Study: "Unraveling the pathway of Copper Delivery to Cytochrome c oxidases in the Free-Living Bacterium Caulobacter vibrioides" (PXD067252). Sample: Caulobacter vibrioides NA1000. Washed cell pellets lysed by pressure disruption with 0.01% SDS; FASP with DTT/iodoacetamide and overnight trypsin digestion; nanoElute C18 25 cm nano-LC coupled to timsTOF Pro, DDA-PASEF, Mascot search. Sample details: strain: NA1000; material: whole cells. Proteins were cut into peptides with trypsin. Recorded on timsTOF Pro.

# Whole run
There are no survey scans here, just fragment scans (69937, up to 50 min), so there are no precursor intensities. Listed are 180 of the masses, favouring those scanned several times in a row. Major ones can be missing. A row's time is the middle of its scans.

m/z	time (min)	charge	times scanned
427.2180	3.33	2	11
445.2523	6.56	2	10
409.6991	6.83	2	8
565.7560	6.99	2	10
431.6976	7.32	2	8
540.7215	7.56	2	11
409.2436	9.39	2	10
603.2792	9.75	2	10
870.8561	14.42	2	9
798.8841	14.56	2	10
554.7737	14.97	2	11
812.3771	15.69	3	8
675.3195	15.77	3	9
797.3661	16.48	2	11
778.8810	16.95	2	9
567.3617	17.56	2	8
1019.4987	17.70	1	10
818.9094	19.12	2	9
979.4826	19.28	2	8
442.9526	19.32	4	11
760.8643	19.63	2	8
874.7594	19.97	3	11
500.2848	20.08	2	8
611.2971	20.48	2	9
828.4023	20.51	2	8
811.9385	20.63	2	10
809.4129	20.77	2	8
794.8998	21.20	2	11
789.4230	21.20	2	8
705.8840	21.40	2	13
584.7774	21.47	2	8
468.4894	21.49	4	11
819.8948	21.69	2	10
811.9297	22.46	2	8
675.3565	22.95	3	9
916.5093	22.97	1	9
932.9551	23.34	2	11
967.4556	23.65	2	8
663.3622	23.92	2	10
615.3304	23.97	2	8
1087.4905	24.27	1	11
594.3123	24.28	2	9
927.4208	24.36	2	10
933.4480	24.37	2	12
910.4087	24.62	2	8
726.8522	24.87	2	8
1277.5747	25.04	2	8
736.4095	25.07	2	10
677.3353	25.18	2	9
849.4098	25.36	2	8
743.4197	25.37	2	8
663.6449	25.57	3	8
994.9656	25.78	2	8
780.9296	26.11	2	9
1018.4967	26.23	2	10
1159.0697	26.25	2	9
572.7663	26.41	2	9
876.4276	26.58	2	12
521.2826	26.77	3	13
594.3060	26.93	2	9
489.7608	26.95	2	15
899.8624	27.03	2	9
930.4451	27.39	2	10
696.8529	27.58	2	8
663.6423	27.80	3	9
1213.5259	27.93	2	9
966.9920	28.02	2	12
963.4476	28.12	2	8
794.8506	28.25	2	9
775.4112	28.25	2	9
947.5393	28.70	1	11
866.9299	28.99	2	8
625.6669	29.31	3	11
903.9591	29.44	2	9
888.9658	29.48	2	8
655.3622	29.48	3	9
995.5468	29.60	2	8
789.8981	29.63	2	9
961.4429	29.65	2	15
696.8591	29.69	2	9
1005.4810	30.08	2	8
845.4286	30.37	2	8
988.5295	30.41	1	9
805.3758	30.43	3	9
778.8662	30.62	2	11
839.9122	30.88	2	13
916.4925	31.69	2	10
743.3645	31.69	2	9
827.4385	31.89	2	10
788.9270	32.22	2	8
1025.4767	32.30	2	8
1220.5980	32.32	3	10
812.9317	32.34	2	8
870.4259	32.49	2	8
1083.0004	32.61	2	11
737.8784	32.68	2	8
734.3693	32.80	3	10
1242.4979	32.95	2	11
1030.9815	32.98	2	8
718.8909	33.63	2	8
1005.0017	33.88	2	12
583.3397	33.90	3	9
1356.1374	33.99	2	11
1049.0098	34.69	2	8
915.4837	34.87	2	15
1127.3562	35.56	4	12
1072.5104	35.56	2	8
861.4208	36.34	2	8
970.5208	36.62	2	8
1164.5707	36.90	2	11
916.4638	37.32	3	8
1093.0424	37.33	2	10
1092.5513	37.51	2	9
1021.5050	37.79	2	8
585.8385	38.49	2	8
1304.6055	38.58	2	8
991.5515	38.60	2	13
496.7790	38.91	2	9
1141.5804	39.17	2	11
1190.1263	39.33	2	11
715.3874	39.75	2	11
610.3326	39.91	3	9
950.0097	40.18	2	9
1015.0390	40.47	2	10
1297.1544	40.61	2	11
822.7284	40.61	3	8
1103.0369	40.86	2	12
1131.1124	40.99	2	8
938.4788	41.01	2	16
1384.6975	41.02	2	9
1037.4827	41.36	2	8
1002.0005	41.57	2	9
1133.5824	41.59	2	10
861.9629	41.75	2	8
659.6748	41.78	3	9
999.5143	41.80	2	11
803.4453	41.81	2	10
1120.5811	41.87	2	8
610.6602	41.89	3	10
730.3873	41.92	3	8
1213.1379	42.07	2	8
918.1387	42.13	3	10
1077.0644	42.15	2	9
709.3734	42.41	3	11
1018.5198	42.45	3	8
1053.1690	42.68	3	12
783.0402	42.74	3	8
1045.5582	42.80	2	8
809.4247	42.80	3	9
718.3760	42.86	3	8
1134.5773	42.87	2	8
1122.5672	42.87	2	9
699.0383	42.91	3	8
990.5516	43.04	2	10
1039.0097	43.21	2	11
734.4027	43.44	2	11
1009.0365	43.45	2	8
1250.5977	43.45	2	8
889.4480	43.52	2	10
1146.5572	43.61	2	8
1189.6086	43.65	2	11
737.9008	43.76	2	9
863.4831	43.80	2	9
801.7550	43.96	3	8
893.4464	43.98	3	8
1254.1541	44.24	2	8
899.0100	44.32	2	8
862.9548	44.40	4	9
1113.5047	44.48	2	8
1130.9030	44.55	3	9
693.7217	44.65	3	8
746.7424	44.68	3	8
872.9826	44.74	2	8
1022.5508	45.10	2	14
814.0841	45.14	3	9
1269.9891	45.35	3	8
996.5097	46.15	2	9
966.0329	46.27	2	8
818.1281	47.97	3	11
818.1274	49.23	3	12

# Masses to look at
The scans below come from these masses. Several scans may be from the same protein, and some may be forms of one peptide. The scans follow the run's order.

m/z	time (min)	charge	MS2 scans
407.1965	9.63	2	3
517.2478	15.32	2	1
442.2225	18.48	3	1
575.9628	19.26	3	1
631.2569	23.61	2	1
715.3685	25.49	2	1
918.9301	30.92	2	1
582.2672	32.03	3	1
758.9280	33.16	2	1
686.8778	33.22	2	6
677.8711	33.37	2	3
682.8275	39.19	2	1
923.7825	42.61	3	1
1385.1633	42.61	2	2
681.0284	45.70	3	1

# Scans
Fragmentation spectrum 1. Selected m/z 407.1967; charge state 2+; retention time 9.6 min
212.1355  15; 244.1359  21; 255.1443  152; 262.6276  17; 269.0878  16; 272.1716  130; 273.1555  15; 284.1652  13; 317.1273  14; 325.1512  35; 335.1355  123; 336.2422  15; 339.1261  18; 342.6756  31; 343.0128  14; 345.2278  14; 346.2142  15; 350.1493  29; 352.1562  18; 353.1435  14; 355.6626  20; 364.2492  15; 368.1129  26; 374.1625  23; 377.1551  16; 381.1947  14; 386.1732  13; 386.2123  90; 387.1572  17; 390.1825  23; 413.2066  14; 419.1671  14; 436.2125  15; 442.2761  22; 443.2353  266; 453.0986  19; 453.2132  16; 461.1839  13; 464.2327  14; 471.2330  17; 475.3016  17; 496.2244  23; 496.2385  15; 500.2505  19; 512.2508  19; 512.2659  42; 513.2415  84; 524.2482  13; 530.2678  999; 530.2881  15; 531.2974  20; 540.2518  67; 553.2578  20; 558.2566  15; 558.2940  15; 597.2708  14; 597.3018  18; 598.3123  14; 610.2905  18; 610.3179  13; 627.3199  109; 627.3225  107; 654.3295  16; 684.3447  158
Marked peaks: y2+ = 272.1716, y3+ = 386.2123, y4+ = 443.2353, y5+ = 530.2678, y6+ = 627.3199, y7+ = 684.3447, y7++ = 342.6756, y2-NH3+ = 255.1443, y5-NH3+ = 513.2415, y6-NH3+ = 610.2905, b4-H2O+ = 353.1435
Candidate peptides:
#1 EGPSGNPR (prob. 99%)
Protein: Tol-Pal system protein TolB (tolB, Q9A3H4)

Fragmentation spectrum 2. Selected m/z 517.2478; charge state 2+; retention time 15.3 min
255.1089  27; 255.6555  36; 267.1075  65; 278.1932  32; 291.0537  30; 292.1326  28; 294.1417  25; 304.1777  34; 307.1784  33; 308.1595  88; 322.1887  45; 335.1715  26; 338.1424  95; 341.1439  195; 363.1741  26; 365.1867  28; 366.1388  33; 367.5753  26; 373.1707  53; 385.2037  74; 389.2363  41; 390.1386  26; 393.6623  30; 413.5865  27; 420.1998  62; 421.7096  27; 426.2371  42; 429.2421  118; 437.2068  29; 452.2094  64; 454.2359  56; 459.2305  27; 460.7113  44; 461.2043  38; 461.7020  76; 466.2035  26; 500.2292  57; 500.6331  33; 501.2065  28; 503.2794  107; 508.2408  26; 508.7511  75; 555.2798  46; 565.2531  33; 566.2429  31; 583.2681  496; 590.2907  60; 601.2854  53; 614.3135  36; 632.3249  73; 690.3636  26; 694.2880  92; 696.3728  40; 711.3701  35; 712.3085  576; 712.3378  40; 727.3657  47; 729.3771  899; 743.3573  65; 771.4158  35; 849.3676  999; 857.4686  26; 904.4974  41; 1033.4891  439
Marked peaks: y3+ = 420.1998, y4+ = 583.2681, y4++ = 292.1326, y5+ = 712.3085, y6+ = 849.3676, y7++ = 460.7113, b3+ = 322.1887, b6++ = 373.1707, y4-H2O+ = 565.2531, y4-NH3+ = 566.2429, y5-H2O+ = 694.2880, b3-H2O+ = 304.1777, parent-H2O++ = 508.2408, parent+ = 1033.4891, int. AHEY = 501.2065
Candidate peptides:
#1 LAHEYMNR (prob. 99%)
Protein: Methyltransferase (CCNA_01069, A0A0H3C8J9)

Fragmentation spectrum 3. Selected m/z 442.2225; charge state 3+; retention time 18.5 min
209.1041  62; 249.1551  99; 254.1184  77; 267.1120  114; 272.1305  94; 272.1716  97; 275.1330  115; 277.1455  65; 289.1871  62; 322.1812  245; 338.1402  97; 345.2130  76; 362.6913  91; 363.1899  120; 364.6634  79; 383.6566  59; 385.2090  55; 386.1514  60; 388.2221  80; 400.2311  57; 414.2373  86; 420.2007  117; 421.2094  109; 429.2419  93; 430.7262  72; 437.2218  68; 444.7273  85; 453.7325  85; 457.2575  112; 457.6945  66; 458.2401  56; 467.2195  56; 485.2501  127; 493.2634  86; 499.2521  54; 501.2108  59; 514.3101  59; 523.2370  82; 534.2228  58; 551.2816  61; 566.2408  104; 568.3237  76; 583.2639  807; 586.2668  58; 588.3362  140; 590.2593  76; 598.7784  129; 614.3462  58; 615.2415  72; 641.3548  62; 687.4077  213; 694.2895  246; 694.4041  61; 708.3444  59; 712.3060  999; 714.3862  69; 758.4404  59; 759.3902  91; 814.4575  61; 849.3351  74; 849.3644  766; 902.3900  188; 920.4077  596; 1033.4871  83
Compared with scan 2, the neutral mass is about 291.16 Da heavier. Shared peaks include that scan's y3+, y4+, y5+ and y6+.
Marked peaks: y3+ = 420.2007, y4+ = 583.2639, y5+ = 712.3060, y6+ = 849.3644, y7+ = 920.4077, y8+ = 1033.4871, y9++ = 598.7784, y4-NH3+ = 566.2408, y5-H2O+ = 694.2895, y7-H2O+ = 902.3900, y9-NH3++ = 590.2593, b3-NH3+ = 388.2221, b6-H2O++ = 362.6913, int. AH = 209.1041, int. YLAH = 485.2501, int. AHEY = 501.2108
Candidate peptides:
#1 KYLAHEYMNR (prob. 99%)
Protein: Methyltransferase (CCNA_01069, A0A0H3C8J9)

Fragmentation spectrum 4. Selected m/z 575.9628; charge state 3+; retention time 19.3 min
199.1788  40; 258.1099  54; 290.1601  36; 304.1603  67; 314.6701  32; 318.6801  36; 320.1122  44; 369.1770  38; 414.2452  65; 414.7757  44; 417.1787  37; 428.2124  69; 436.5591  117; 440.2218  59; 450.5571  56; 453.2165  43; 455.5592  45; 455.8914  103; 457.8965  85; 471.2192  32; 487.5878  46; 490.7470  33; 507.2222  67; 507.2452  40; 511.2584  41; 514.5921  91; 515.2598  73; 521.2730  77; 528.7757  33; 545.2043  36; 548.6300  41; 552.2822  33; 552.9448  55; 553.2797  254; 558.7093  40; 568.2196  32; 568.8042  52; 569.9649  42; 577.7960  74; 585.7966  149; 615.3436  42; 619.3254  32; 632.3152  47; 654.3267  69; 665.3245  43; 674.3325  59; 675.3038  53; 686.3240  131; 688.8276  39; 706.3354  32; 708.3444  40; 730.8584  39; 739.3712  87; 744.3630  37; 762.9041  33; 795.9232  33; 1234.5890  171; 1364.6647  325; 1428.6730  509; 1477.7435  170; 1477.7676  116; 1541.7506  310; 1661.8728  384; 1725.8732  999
Marked peaks: y2+ = 304.1603, y9++ = 553.2797, y10+ = 1234.5890, y11++ = 686.3240, y12+ = 1428.6730, y13+ = 1541.7506, y13+++ = 514.5921, y14+++ = 552.2822, y9-CH4SO++ = 521.2730, y11-CH4SO++ = 654.3267, y12-CH4SO+ = 1364.6647, y12-NH3++ = 706.3354, parent-H2O+++ = 569.9649, parent+ = 1725.8732, int. EQVA = 428.2124
Candidate peptides:
#1 ALIGHEQVAAM(+15.99)REER (prob. 90%)
Protein: Methyltransferase (CCNA_01069, A0A0H3C8J9)

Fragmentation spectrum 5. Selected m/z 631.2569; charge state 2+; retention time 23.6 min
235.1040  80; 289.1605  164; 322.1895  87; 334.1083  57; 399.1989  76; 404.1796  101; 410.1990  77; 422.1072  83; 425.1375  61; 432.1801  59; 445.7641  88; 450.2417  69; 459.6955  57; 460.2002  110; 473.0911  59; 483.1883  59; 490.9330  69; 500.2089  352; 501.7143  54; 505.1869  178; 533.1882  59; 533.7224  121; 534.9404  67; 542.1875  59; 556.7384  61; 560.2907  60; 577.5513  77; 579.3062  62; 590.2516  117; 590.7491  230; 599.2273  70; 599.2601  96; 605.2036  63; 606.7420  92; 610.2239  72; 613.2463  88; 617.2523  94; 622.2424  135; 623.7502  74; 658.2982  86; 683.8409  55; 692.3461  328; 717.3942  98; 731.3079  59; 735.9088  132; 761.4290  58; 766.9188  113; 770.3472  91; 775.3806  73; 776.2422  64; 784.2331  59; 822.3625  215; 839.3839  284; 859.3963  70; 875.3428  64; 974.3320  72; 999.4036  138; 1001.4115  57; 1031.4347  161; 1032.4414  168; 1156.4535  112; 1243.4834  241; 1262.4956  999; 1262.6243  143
Marked peaks: y2+ = 322.1895, y3+ = 450.2417, y5+ = 692.3461, y6+ = 839.3839, y7+ = 999.4036, y7++ = 500.2089, y4-H2O+ = 560.2907, y6-CH4SO+ = 775.3806, y6-NH3+ = 822.3625, a2+ = 235.1040, parent-CH4SO++ = 599.2601, parent-H2O++ = 622.2424
Candidate peptides:
#1 DFC(+57.02)M(+15.99)NQQFR (prob. 99%)
Protein: Methyltransferase (CCNA_01069, A0A0H3C8J9)

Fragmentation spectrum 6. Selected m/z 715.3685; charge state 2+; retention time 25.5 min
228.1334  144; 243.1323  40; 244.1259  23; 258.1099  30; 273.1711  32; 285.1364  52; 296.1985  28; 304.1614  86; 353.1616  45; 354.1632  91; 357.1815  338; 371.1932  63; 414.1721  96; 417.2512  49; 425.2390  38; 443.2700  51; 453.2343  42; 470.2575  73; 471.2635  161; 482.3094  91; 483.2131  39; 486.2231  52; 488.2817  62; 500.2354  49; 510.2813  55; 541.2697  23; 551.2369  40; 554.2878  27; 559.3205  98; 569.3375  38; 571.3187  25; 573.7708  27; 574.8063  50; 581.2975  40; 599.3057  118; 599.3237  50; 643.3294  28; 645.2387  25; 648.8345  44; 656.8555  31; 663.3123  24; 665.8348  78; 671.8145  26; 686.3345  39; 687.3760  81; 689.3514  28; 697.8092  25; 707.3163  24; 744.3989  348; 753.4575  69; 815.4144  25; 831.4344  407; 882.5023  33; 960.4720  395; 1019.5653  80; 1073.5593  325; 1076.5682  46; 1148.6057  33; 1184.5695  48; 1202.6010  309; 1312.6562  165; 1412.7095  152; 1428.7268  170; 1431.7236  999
Marked peaks: y2+ = 304.1614, y3+ = 417.2512, y4+ = 488.2817, y5+ = 559.3205, y6+ = 687.3760, y7+ = 744.3989, y8+ = 831.4344, y9+ = 960.4720, y10+ = 1073.5593, y11+ = 1202.6010, y12++ = 665.8348, b2+ = 228.1334, b3+ = 357.1815, b4+ = 470.2575, b5+ = 599.3057, b6+ = 686.3345, y4-NH3+ = 471.2635, y12-H2O+ = 1312.6562, b4-NH3+ = 453.2343, b5-H2O+ = 581.2975, int. EL = 243.1323, int. QE = 258.1099, int. QEL = 371.1932, int. QELE = 500.2354
Candidate peptides:
#1 VQELESGQAALER (prob. 99%)
Protein: Exodeoxyribonuclease 7 small subunit (xseB, B8GXC6)

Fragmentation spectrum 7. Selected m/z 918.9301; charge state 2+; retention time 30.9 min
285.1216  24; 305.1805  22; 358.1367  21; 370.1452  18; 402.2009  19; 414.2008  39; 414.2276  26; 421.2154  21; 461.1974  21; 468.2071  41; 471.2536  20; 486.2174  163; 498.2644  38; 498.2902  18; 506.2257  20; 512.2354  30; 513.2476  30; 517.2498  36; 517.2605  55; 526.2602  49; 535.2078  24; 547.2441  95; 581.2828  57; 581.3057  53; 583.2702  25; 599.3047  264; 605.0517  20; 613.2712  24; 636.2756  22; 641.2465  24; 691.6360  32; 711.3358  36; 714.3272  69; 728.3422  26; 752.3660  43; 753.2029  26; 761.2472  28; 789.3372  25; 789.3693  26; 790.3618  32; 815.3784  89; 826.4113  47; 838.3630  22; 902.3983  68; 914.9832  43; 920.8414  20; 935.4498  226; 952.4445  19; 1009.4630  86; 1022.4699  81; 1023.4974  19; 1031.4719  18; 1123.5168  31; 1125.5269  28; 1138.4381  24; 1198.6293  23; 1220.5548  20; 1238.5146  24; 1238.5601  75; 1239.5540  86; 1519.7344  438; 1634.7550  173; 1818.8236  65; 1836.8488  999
Marked peaks: y3+ = 305.1805, y5+ = 517.2605, y9+ = 935.4498, y10+ = 1022.4699, y11+ = 1123.5168, y12+ = 1238.5601, y15+ = 1519.7344, y16+ = 1634.7550, b5+ = 486.2174, b6+ = 599.3047, b7+ = 714.3272, b8+ = 815.3784, b9+ = 902.3983, y4-H2O+ = 402.2009, y12-H2O+ = 1220.5548, b5-H2O+ = 468.2071, b6-H2O+ = 581.2828, parent+ = 1836.8488, y12+ M+1 = 1239.5540
Candidate peptides:
#1 TTDPAIDTSPSFSPDGTK (prob. 99%)
Protein: Tol-Pal system protein TolB (tolB, Q9A3H4)

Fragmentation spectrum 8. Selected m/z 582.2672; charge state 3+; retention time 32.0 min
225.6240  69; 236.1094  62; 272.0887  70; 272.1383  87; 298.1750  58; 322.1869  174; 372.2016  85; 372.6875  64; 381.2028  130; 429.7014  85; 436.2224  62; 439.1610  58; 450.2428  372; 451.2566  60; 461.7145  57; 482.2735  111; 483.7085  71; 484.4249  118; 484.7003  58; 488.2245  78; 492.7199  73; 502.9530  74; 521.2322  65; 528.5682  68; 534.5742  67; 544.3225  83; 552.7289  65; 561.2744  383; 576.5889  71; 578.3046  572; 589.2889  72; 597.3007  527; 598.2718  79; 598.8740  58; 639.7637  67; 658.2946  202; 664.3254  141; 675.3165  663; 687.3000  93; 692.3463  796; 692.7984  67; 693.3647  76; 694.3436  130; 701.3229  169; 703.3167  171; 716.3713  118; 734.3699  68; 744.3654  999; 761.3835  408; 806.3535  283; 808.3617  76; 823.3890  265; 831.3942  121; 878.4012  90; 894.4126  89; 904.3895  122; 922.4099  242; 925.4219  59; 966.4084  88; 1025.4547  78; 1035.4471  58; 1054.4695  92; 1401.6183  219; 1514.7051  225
Against scan 5, the neutral mass is about 483.28 Da heavier. The peaks in common include scan 5's y2+, y3+ and y5+.
Marked peaks: y2+ = 322.1869, y3+ = 450.2428, y3++ = 225.6240, y4+ = 578.3046, y5+ = 692.3463, y6+ = 823.3890, y10+ = 1401.6183, y10++ = 701.3229, y11+ = 1514.7051, b7+ = 922.4099, b7++ = 461.7145, y4-NH3+ = 561.2744, y5-NH3+ = 675.3165, y6-NH3+ = 806.3535, y7-NH3+ = 966.4084, y7-NH3++ = 483.7085, y10-NH3++ = 692.7984, b4-H2O+ = 482.2735, b5-H2O+ = 597.3007, b6-H2O+ = 744.3654, b6-H2O++ = 372.6875, b7-H2O+ = 904.3895, b8-H2O+ = 1035.4471, b10-NH3++ = 639.7637, b11-H2O++ = 703.3167, a7+ = 894.4126, parent-NH3+++ = 576.5889
Candidate peptides:
#1 ETIRDFC(+57.02)MNQQFR (prob. 65%)
#2 ETLRDFC(+57.02)MNQQFR (prob. 30%)
The I/L forms fit the peaks equally well.
Protein: Methyltransferase (CCNA_01069, A0A0H3C8J9)

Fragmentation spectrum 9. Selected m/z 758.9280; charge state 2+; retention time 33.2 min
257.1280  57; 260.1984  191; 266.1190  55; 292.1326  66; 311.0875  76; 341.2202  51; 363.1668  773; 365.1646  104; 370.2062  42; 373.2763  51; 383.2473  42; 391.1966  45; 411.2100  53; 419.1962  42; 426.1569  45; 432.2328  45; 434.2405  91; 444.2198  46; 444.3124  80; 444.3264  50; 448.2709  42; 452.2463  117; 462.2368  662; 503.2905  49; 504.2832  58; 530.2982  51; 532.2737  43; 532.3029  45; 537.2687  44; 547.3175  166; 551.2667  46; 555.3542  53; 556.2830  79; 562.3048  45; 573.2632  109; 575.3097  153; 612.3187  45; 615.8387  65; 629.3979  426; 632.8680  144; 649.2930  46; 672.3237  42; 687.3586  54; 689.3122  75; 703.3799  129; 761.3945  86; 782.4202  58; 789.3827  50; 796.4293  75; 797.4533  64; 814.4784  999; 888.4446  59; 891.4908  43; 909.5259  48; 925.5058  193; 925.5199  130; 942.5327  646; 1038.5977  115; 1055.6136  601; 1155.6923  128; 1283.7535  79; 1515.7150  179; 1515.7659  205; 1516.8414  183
Marked peaks: y2+ = 260.1984, y3+ = 373.2763, y4+ = 444.3124, y6+ = 629.3979, y8+ = 814.4784, y9+ = 942.5327, y10+ = 1055.6136, b3+ = 363.1668, b4+ = 462.2368, b5+ = 575.3097, b6+ = 703.3799, b8+ = 888.4446, y5-NH3+ = 555.3542, y8-NH3+ = 797.4533, y9-NH3+ = 925.5058, y10-NH3+ = 1038.5977, b4-H2O+ = 444.2198, a4+ = 434.2405, parent+ = 1516.8414, int. QVL = 341.2202, int. GQAI = 370.2062, int. YQV = 391.1966, int. YQVL = 504.2832
Candidate peptides:
#1 AYQVLQGQGQAIIK (prob. 99%)
Protein: Methyltransferase (CCNA_01069, A0A0H3C8J9)

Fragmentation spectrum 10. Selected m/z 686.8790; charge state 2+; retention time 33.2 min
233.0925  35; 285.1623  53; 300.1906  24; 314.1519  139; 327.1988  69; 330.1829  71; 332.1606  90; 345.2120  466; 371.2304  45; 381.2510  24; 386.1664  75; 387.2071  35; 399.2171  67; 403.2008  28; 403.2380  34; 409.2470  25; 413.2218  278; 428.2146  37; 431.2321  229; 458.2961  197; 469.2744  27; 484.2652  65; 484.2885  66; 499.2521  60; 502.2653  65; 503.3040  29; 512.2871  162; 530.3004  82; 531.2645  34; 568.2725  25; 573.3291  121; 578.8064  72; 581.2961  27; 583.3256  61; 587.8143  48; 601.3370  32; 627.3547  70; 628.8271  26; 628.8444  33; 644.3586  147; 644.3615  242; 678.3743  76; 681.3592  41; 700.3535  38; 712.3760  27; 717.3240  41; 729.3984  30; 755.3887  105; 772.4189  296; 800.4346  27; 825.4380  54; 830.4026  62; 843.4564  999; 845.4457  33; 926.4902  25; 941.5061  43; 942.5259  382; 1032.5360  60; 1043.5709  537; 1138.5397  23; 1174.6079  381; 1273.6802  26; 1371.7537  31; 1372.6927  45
Marked peaks: y3+ = 345.2120, y4+ = 458.2961, y5+ = 573.3291, y6+ = 644.3615, y7+ = 772.4189, y8+ = 843.4564, y9+ = 942.5259, y10+ = 1043.5709, y11+ = 1174.6079, y11++ = 587.8143, y12+ = 1273.6802, b3+ = 330.1829, b4+ = 431.2321, b5+ = 530.3004, b6+ = 601.3370, b7+ = 729.3984, b8+ = 800.4346, y3-H2O+ = 327.1988, y7-NH3+ = 755.3887, y8-H2O+ = 825.4380, y11-H2O++ = 578.8064, y12-NH3++ = 628.8271, b4-H2O+ = 413.2218, b5-H2O+ = 512.2871, b6-H2O+ = 583.3256, b7-NH3+ = 712.3760, a4+ = 403.2380, int. VMT-H2O = 314.1519, int. VMT = 332.1606, int. AQAD = 386.1664, int. MTVA = 403.2008, int. QADL = 428.2146
Candidate peptides:
#1 VVMTVAQADLPTK (prob. 99%)
Protein: Methyltransferase (CCNA_01069, A0A0H3C8J9)

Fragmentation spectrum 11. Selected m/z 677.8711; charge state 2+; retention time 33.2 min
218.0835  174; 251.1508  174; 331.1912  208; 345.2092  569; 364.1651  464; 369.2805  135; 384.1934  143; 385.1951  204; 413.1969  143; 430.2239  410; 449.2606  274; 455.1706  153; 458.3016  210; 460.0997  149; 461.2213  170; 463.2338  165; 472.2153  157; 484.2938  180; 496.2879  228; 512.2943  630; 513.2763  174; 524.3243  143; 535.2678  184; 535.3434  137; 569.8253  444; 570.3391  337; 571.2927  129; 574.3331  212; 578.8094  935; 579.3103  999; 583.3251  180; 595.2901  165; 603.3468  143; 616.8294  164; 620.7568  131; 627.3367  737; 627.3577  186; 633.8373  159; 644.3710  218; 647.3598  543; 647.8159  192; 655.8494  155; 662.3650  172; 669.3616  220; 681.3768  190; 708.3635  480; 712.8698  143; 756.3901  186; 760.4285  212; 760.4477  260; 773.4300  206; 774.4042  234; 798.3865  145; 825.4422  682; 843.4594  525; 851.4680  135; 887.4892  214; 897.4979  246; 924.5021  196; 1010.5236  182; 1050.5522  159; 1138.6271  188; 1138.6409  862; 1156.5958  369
Against scan 10, this peptide measures about 18.02 Da lighter. Recurring here: scan 10's y3+, y4+, y6+ and y8+. Moved by the same mass, divided by the ion's charge: that scan's b5+ to 512.2943, b6+ to 583.3251, y11+ to 1156.5958, y11++ to 578.8094.
Marked peaks: y3+ = 345.2092, y4+ = 458.3016, y6+ = 644.3710, y8+ = 843.4594, y10++ = 513.2763, y11+ = 1156.5958, y11++ = 578.8094, b5+ = 512.2943, b6+ = 583.3251, b10+ = 1010.5236, y6-NH3+ = 627.3367, y8-H2O+ = 825.4422, y9-H2O+ = 924.5021, a5+ = 484.2938, parent-NH3++ = 669.3616, y11++ M+1 = 579.3103
Candidate peptides:
#1 VVMT(-18.01)VAQADLPTK (prob. 55%)
#2 VVMTVAQAD(-18.01)LPTK (prob. 5%)
Localization is not certain.
Protein: Methyltransferase (CCNA_01069, A0A0H3C8J9), if the peptide is right

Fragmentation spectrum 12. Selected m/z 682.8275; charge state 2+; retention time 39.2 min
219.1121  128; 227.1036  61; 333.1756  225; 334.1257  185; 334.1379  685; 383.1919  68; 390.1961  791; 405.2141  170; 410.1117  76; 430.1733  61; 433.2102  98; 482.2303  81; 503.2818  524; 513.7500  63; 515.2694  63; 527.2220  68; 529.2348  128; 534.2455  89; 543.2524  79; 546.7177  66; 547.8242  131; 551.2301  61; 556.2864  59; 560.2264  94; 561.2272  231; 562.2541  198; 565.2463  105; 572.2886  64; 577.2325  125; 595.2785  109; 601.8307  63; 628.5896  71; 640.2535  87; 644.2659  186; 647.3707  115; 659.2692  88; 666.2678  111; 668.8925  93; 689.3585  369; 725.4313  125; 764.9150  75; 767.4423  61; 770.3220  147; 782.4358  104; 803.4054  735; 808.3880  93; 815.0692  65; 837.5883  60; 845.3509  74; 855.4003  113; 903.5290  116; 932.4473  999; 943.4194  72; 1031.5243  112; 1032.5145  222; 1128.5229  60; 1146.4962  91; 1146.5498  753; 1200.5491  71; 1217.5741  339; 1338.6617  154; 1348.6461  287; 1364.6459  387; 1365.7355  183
Marked peaks: y3+ = 333.1756, y4+ = 390.1961, y5+ = 503.2818, y6+ = 689.3585, y7+ = 803.4054, y8+ = 932.4473, y9+ = 1031.5243, y10+ = 1146.5498, y11+ = 1217.5741, b2+ = 219.1121, b3+ = 334.1379, b4+ = 433.2102, b5+ = 562.2541, y10-H2O+ = 1128.5229, b6-NH3+ = 659.2692, b7-NH3+ = 845.3509, b11-H2O+ = 1200.5491, a4+ = 405.2141, parent+ = 1364.6459, int. ENW = 430.1733, int. ENWL = 543.2524
Candidate peptides:
#1 FADVENWLGDAK (prob. 99%)
Protein: Methyltransferase (CCNA_01069, A0A0H3C8J9)

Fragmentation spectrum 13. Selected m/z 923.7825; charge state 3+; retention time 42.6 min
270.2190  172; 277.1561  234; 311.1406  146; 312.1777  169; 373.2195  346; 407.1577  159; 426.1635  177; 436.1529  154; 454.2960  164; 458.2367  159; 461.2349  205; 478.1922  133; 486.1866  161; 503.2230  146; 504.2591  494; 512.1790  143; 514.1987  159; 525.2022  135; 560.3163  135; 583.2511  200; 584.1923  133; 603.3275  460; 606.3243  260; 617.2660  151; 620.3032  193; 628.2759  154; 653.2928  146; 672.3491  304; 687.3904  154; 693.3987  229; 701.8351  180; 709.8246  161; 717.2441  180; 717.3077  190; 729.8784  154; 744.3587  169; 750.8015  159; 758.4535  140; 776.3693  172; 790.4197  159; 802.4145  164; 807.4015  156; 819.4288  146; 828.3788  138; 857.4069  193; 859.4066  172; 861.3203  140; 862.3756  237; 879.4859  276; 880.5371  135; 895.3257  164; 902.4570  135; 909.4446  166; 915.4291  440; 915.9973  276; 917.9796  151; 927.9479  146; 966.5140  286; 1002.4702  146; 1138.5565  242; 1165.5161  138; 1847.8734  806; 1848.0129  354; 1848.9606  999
Marked peaks: y3+ = 373.2195, y4+ = 504.2591, y5+ = 603.3275, y7+ = 879.4859, y8+ = 966.5140, y10+ = 1138.5565, y11++ = 620.3032, y16++ = 927.9479, b6+ = 672.3491, b9+ = 915.4291, a3+ = 270.2190, int. NPQY = 503.2230
Candidate peptides:
#1 LAIMDQDGANPQYLTDGSYIVMTPR (prob. 90%)
Protein: Tol-Pal system protein TolB (tolB, Q9A3H4)

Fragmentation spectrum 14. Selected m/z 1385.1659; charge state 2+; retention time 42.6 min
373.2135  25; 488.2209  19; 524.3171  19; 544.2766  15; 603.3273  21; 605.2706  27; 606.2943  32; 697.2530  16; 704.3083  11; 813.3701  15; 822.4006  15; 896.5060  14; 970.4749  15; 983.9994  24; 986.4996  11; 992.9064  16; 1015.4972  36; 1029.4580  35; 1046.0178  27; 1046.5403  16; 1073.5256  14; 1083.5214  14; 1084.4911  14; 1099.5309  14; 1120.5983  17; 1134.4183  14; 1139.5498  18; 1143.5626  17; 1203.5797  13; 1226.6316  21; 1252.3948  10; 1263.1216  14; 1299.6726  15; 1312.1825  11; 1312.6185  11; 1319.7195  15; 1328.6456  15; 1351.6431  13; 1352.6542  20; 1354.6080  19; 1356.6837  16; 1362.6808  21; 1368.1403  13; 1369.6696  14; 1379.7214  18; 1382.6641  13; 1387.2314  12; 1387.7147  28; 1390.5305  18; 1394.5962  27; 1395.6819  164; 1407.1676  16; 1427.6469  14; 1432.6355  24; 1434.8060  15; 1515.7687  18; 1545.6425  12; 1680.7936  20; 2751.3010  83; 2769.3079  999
Marked peaks: y3+ = 373.2135, y5+ = 603.3273, y12+ = 1352.6542, y13+ = 1515.7687, y14++ = 822.4006, y24++ = 1328.6456, b5+ = 544.2766, b10+ = 1029.4580, parent+ = 2769.3079
Candidate peptides:
#1 LAIMDQDGANPQYLTDGSYIVMTPR (prob. 90%)
Protein: Tol-Pal system protein TolB (tolB, Q9A3H4)

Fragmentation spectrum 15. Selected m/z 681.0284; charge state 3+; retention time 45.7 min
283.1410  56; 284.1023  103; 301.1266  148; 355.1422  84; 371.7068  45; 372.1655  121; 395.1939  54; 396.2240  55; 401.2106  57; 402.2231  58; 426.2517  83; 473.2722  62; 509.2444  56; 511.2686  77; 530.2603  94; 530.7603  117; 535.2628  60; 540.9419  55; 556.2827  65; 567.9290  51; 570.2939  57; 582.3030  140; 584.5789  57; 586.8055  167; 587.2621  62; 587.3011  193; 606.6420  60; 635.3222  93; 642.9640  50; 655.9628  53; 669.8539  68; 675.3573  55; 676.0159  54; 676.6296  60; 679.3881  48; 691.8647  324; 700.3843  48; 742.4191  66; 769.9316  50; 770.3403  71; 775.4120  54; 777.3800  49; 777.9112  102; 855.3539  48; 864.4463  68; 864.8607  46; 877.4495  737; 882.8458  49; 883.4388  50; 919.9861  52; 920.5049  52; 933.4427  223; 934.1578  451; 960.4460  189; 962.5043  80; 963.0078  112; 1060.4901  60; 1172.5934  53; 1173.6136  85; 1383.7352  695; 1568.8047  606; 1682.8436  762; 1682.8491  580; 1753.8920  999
Marked peaks: y5+ = 473.2722, b5+ = 509.2444, b9+ = 960.4460, b10++ = 530.2603, b11+ = 1172.5934, b11++ = 586.8055, b12++ = 635.3222, b13++ = 691.8647, b14+ = 1568.8047, b15+ = 1682.8491, b16+ = 1753.8920, b16++ = 877.4495, b18++ = 962.5043, parent-NH3+++ = 675.3573, int. WN = 301.1266, int. WNA = 372.1655, int. PIWN = 511.2686, int. PIWNA = 582.3030, b10++ M+1 = 530.7603, b18++ M+1 = 963.0078
Candidate peptides:
#1 AQATHWGAHVLPIWNALGV (prob. 99%)
Protein: Methyltransferase (CCNA_01069, A0A0H3C8J9)

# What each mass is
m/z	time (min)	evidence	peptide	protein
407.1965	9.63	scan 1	EGPSGNPR	tolB
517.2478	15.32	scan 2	LAHEYMNR	Methyltransferase (A0A0H3C8J9)
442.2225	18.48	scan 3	KYLAHEYMNR	Methyltransferase (A0A0H3C8J9)
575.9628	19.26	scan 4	ALIGHEQVAAM(+15.99)REER	Methyltransferase (A0A0H3C8J9)
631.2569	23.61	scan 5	DFC(+57.02)M(+15.99)NQQFR	Methyltransferase (A0A0H3C8J9)
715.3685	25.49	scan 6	VQELESGQAALER	xseB
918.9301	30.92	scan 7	TTDPAIDTSPSFSPDGTK	tolB
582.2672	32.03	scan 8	ETIRDFC(+57.02)MNQQFR (I or L uncertain)	Methyltransferase (A0A0H3C8J9)
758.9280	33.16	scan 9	AYQVLQGQGQAIIK	Methyltransferase (A0A0H3C8J9)
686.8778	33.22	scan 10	VVMTVAQADLPTK	Methyltransferase (A0A0H3C8J9)
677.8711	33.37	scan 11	VVMT(-18.01)VAQADLPTK (uncertain)	Methyltransferase (A0A0H3C8J9), if the peptide is right
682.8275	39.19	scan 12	FADVENWLGDAK	Methyltransferase (A0A0H3C8J9)
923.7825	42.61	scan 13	LAIMDQDGANPQYLTDGSYIVMTPR	tolB
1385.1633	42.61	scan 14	LAIMDQDGANPQYLTDGSYIVMTPR	tolB
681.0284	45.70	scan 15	AQATHWGAHVLPIWNALGV	Methyltransferase (A0A0H3C8J9)

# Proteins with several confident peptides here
- Scans 1, 7, 13 and 14: 3 peptides of Tol-Pal system protein TolB (tolB, Q9A3H4). These scans cover residues 183-207, 285-302 and 395-402 of its 432 residues.
- Scans 2, 3, 4, 5, 8, 9, 10, 12 and 15: 9 peptides of Methyltransferase (CCNA_01069, A0A0H3C8J9). These scans cover residues 220-229, 236-247, 283-295, 305-332, 464-477 and 493-511 of its 511 residues. Scan 11 may belong here too.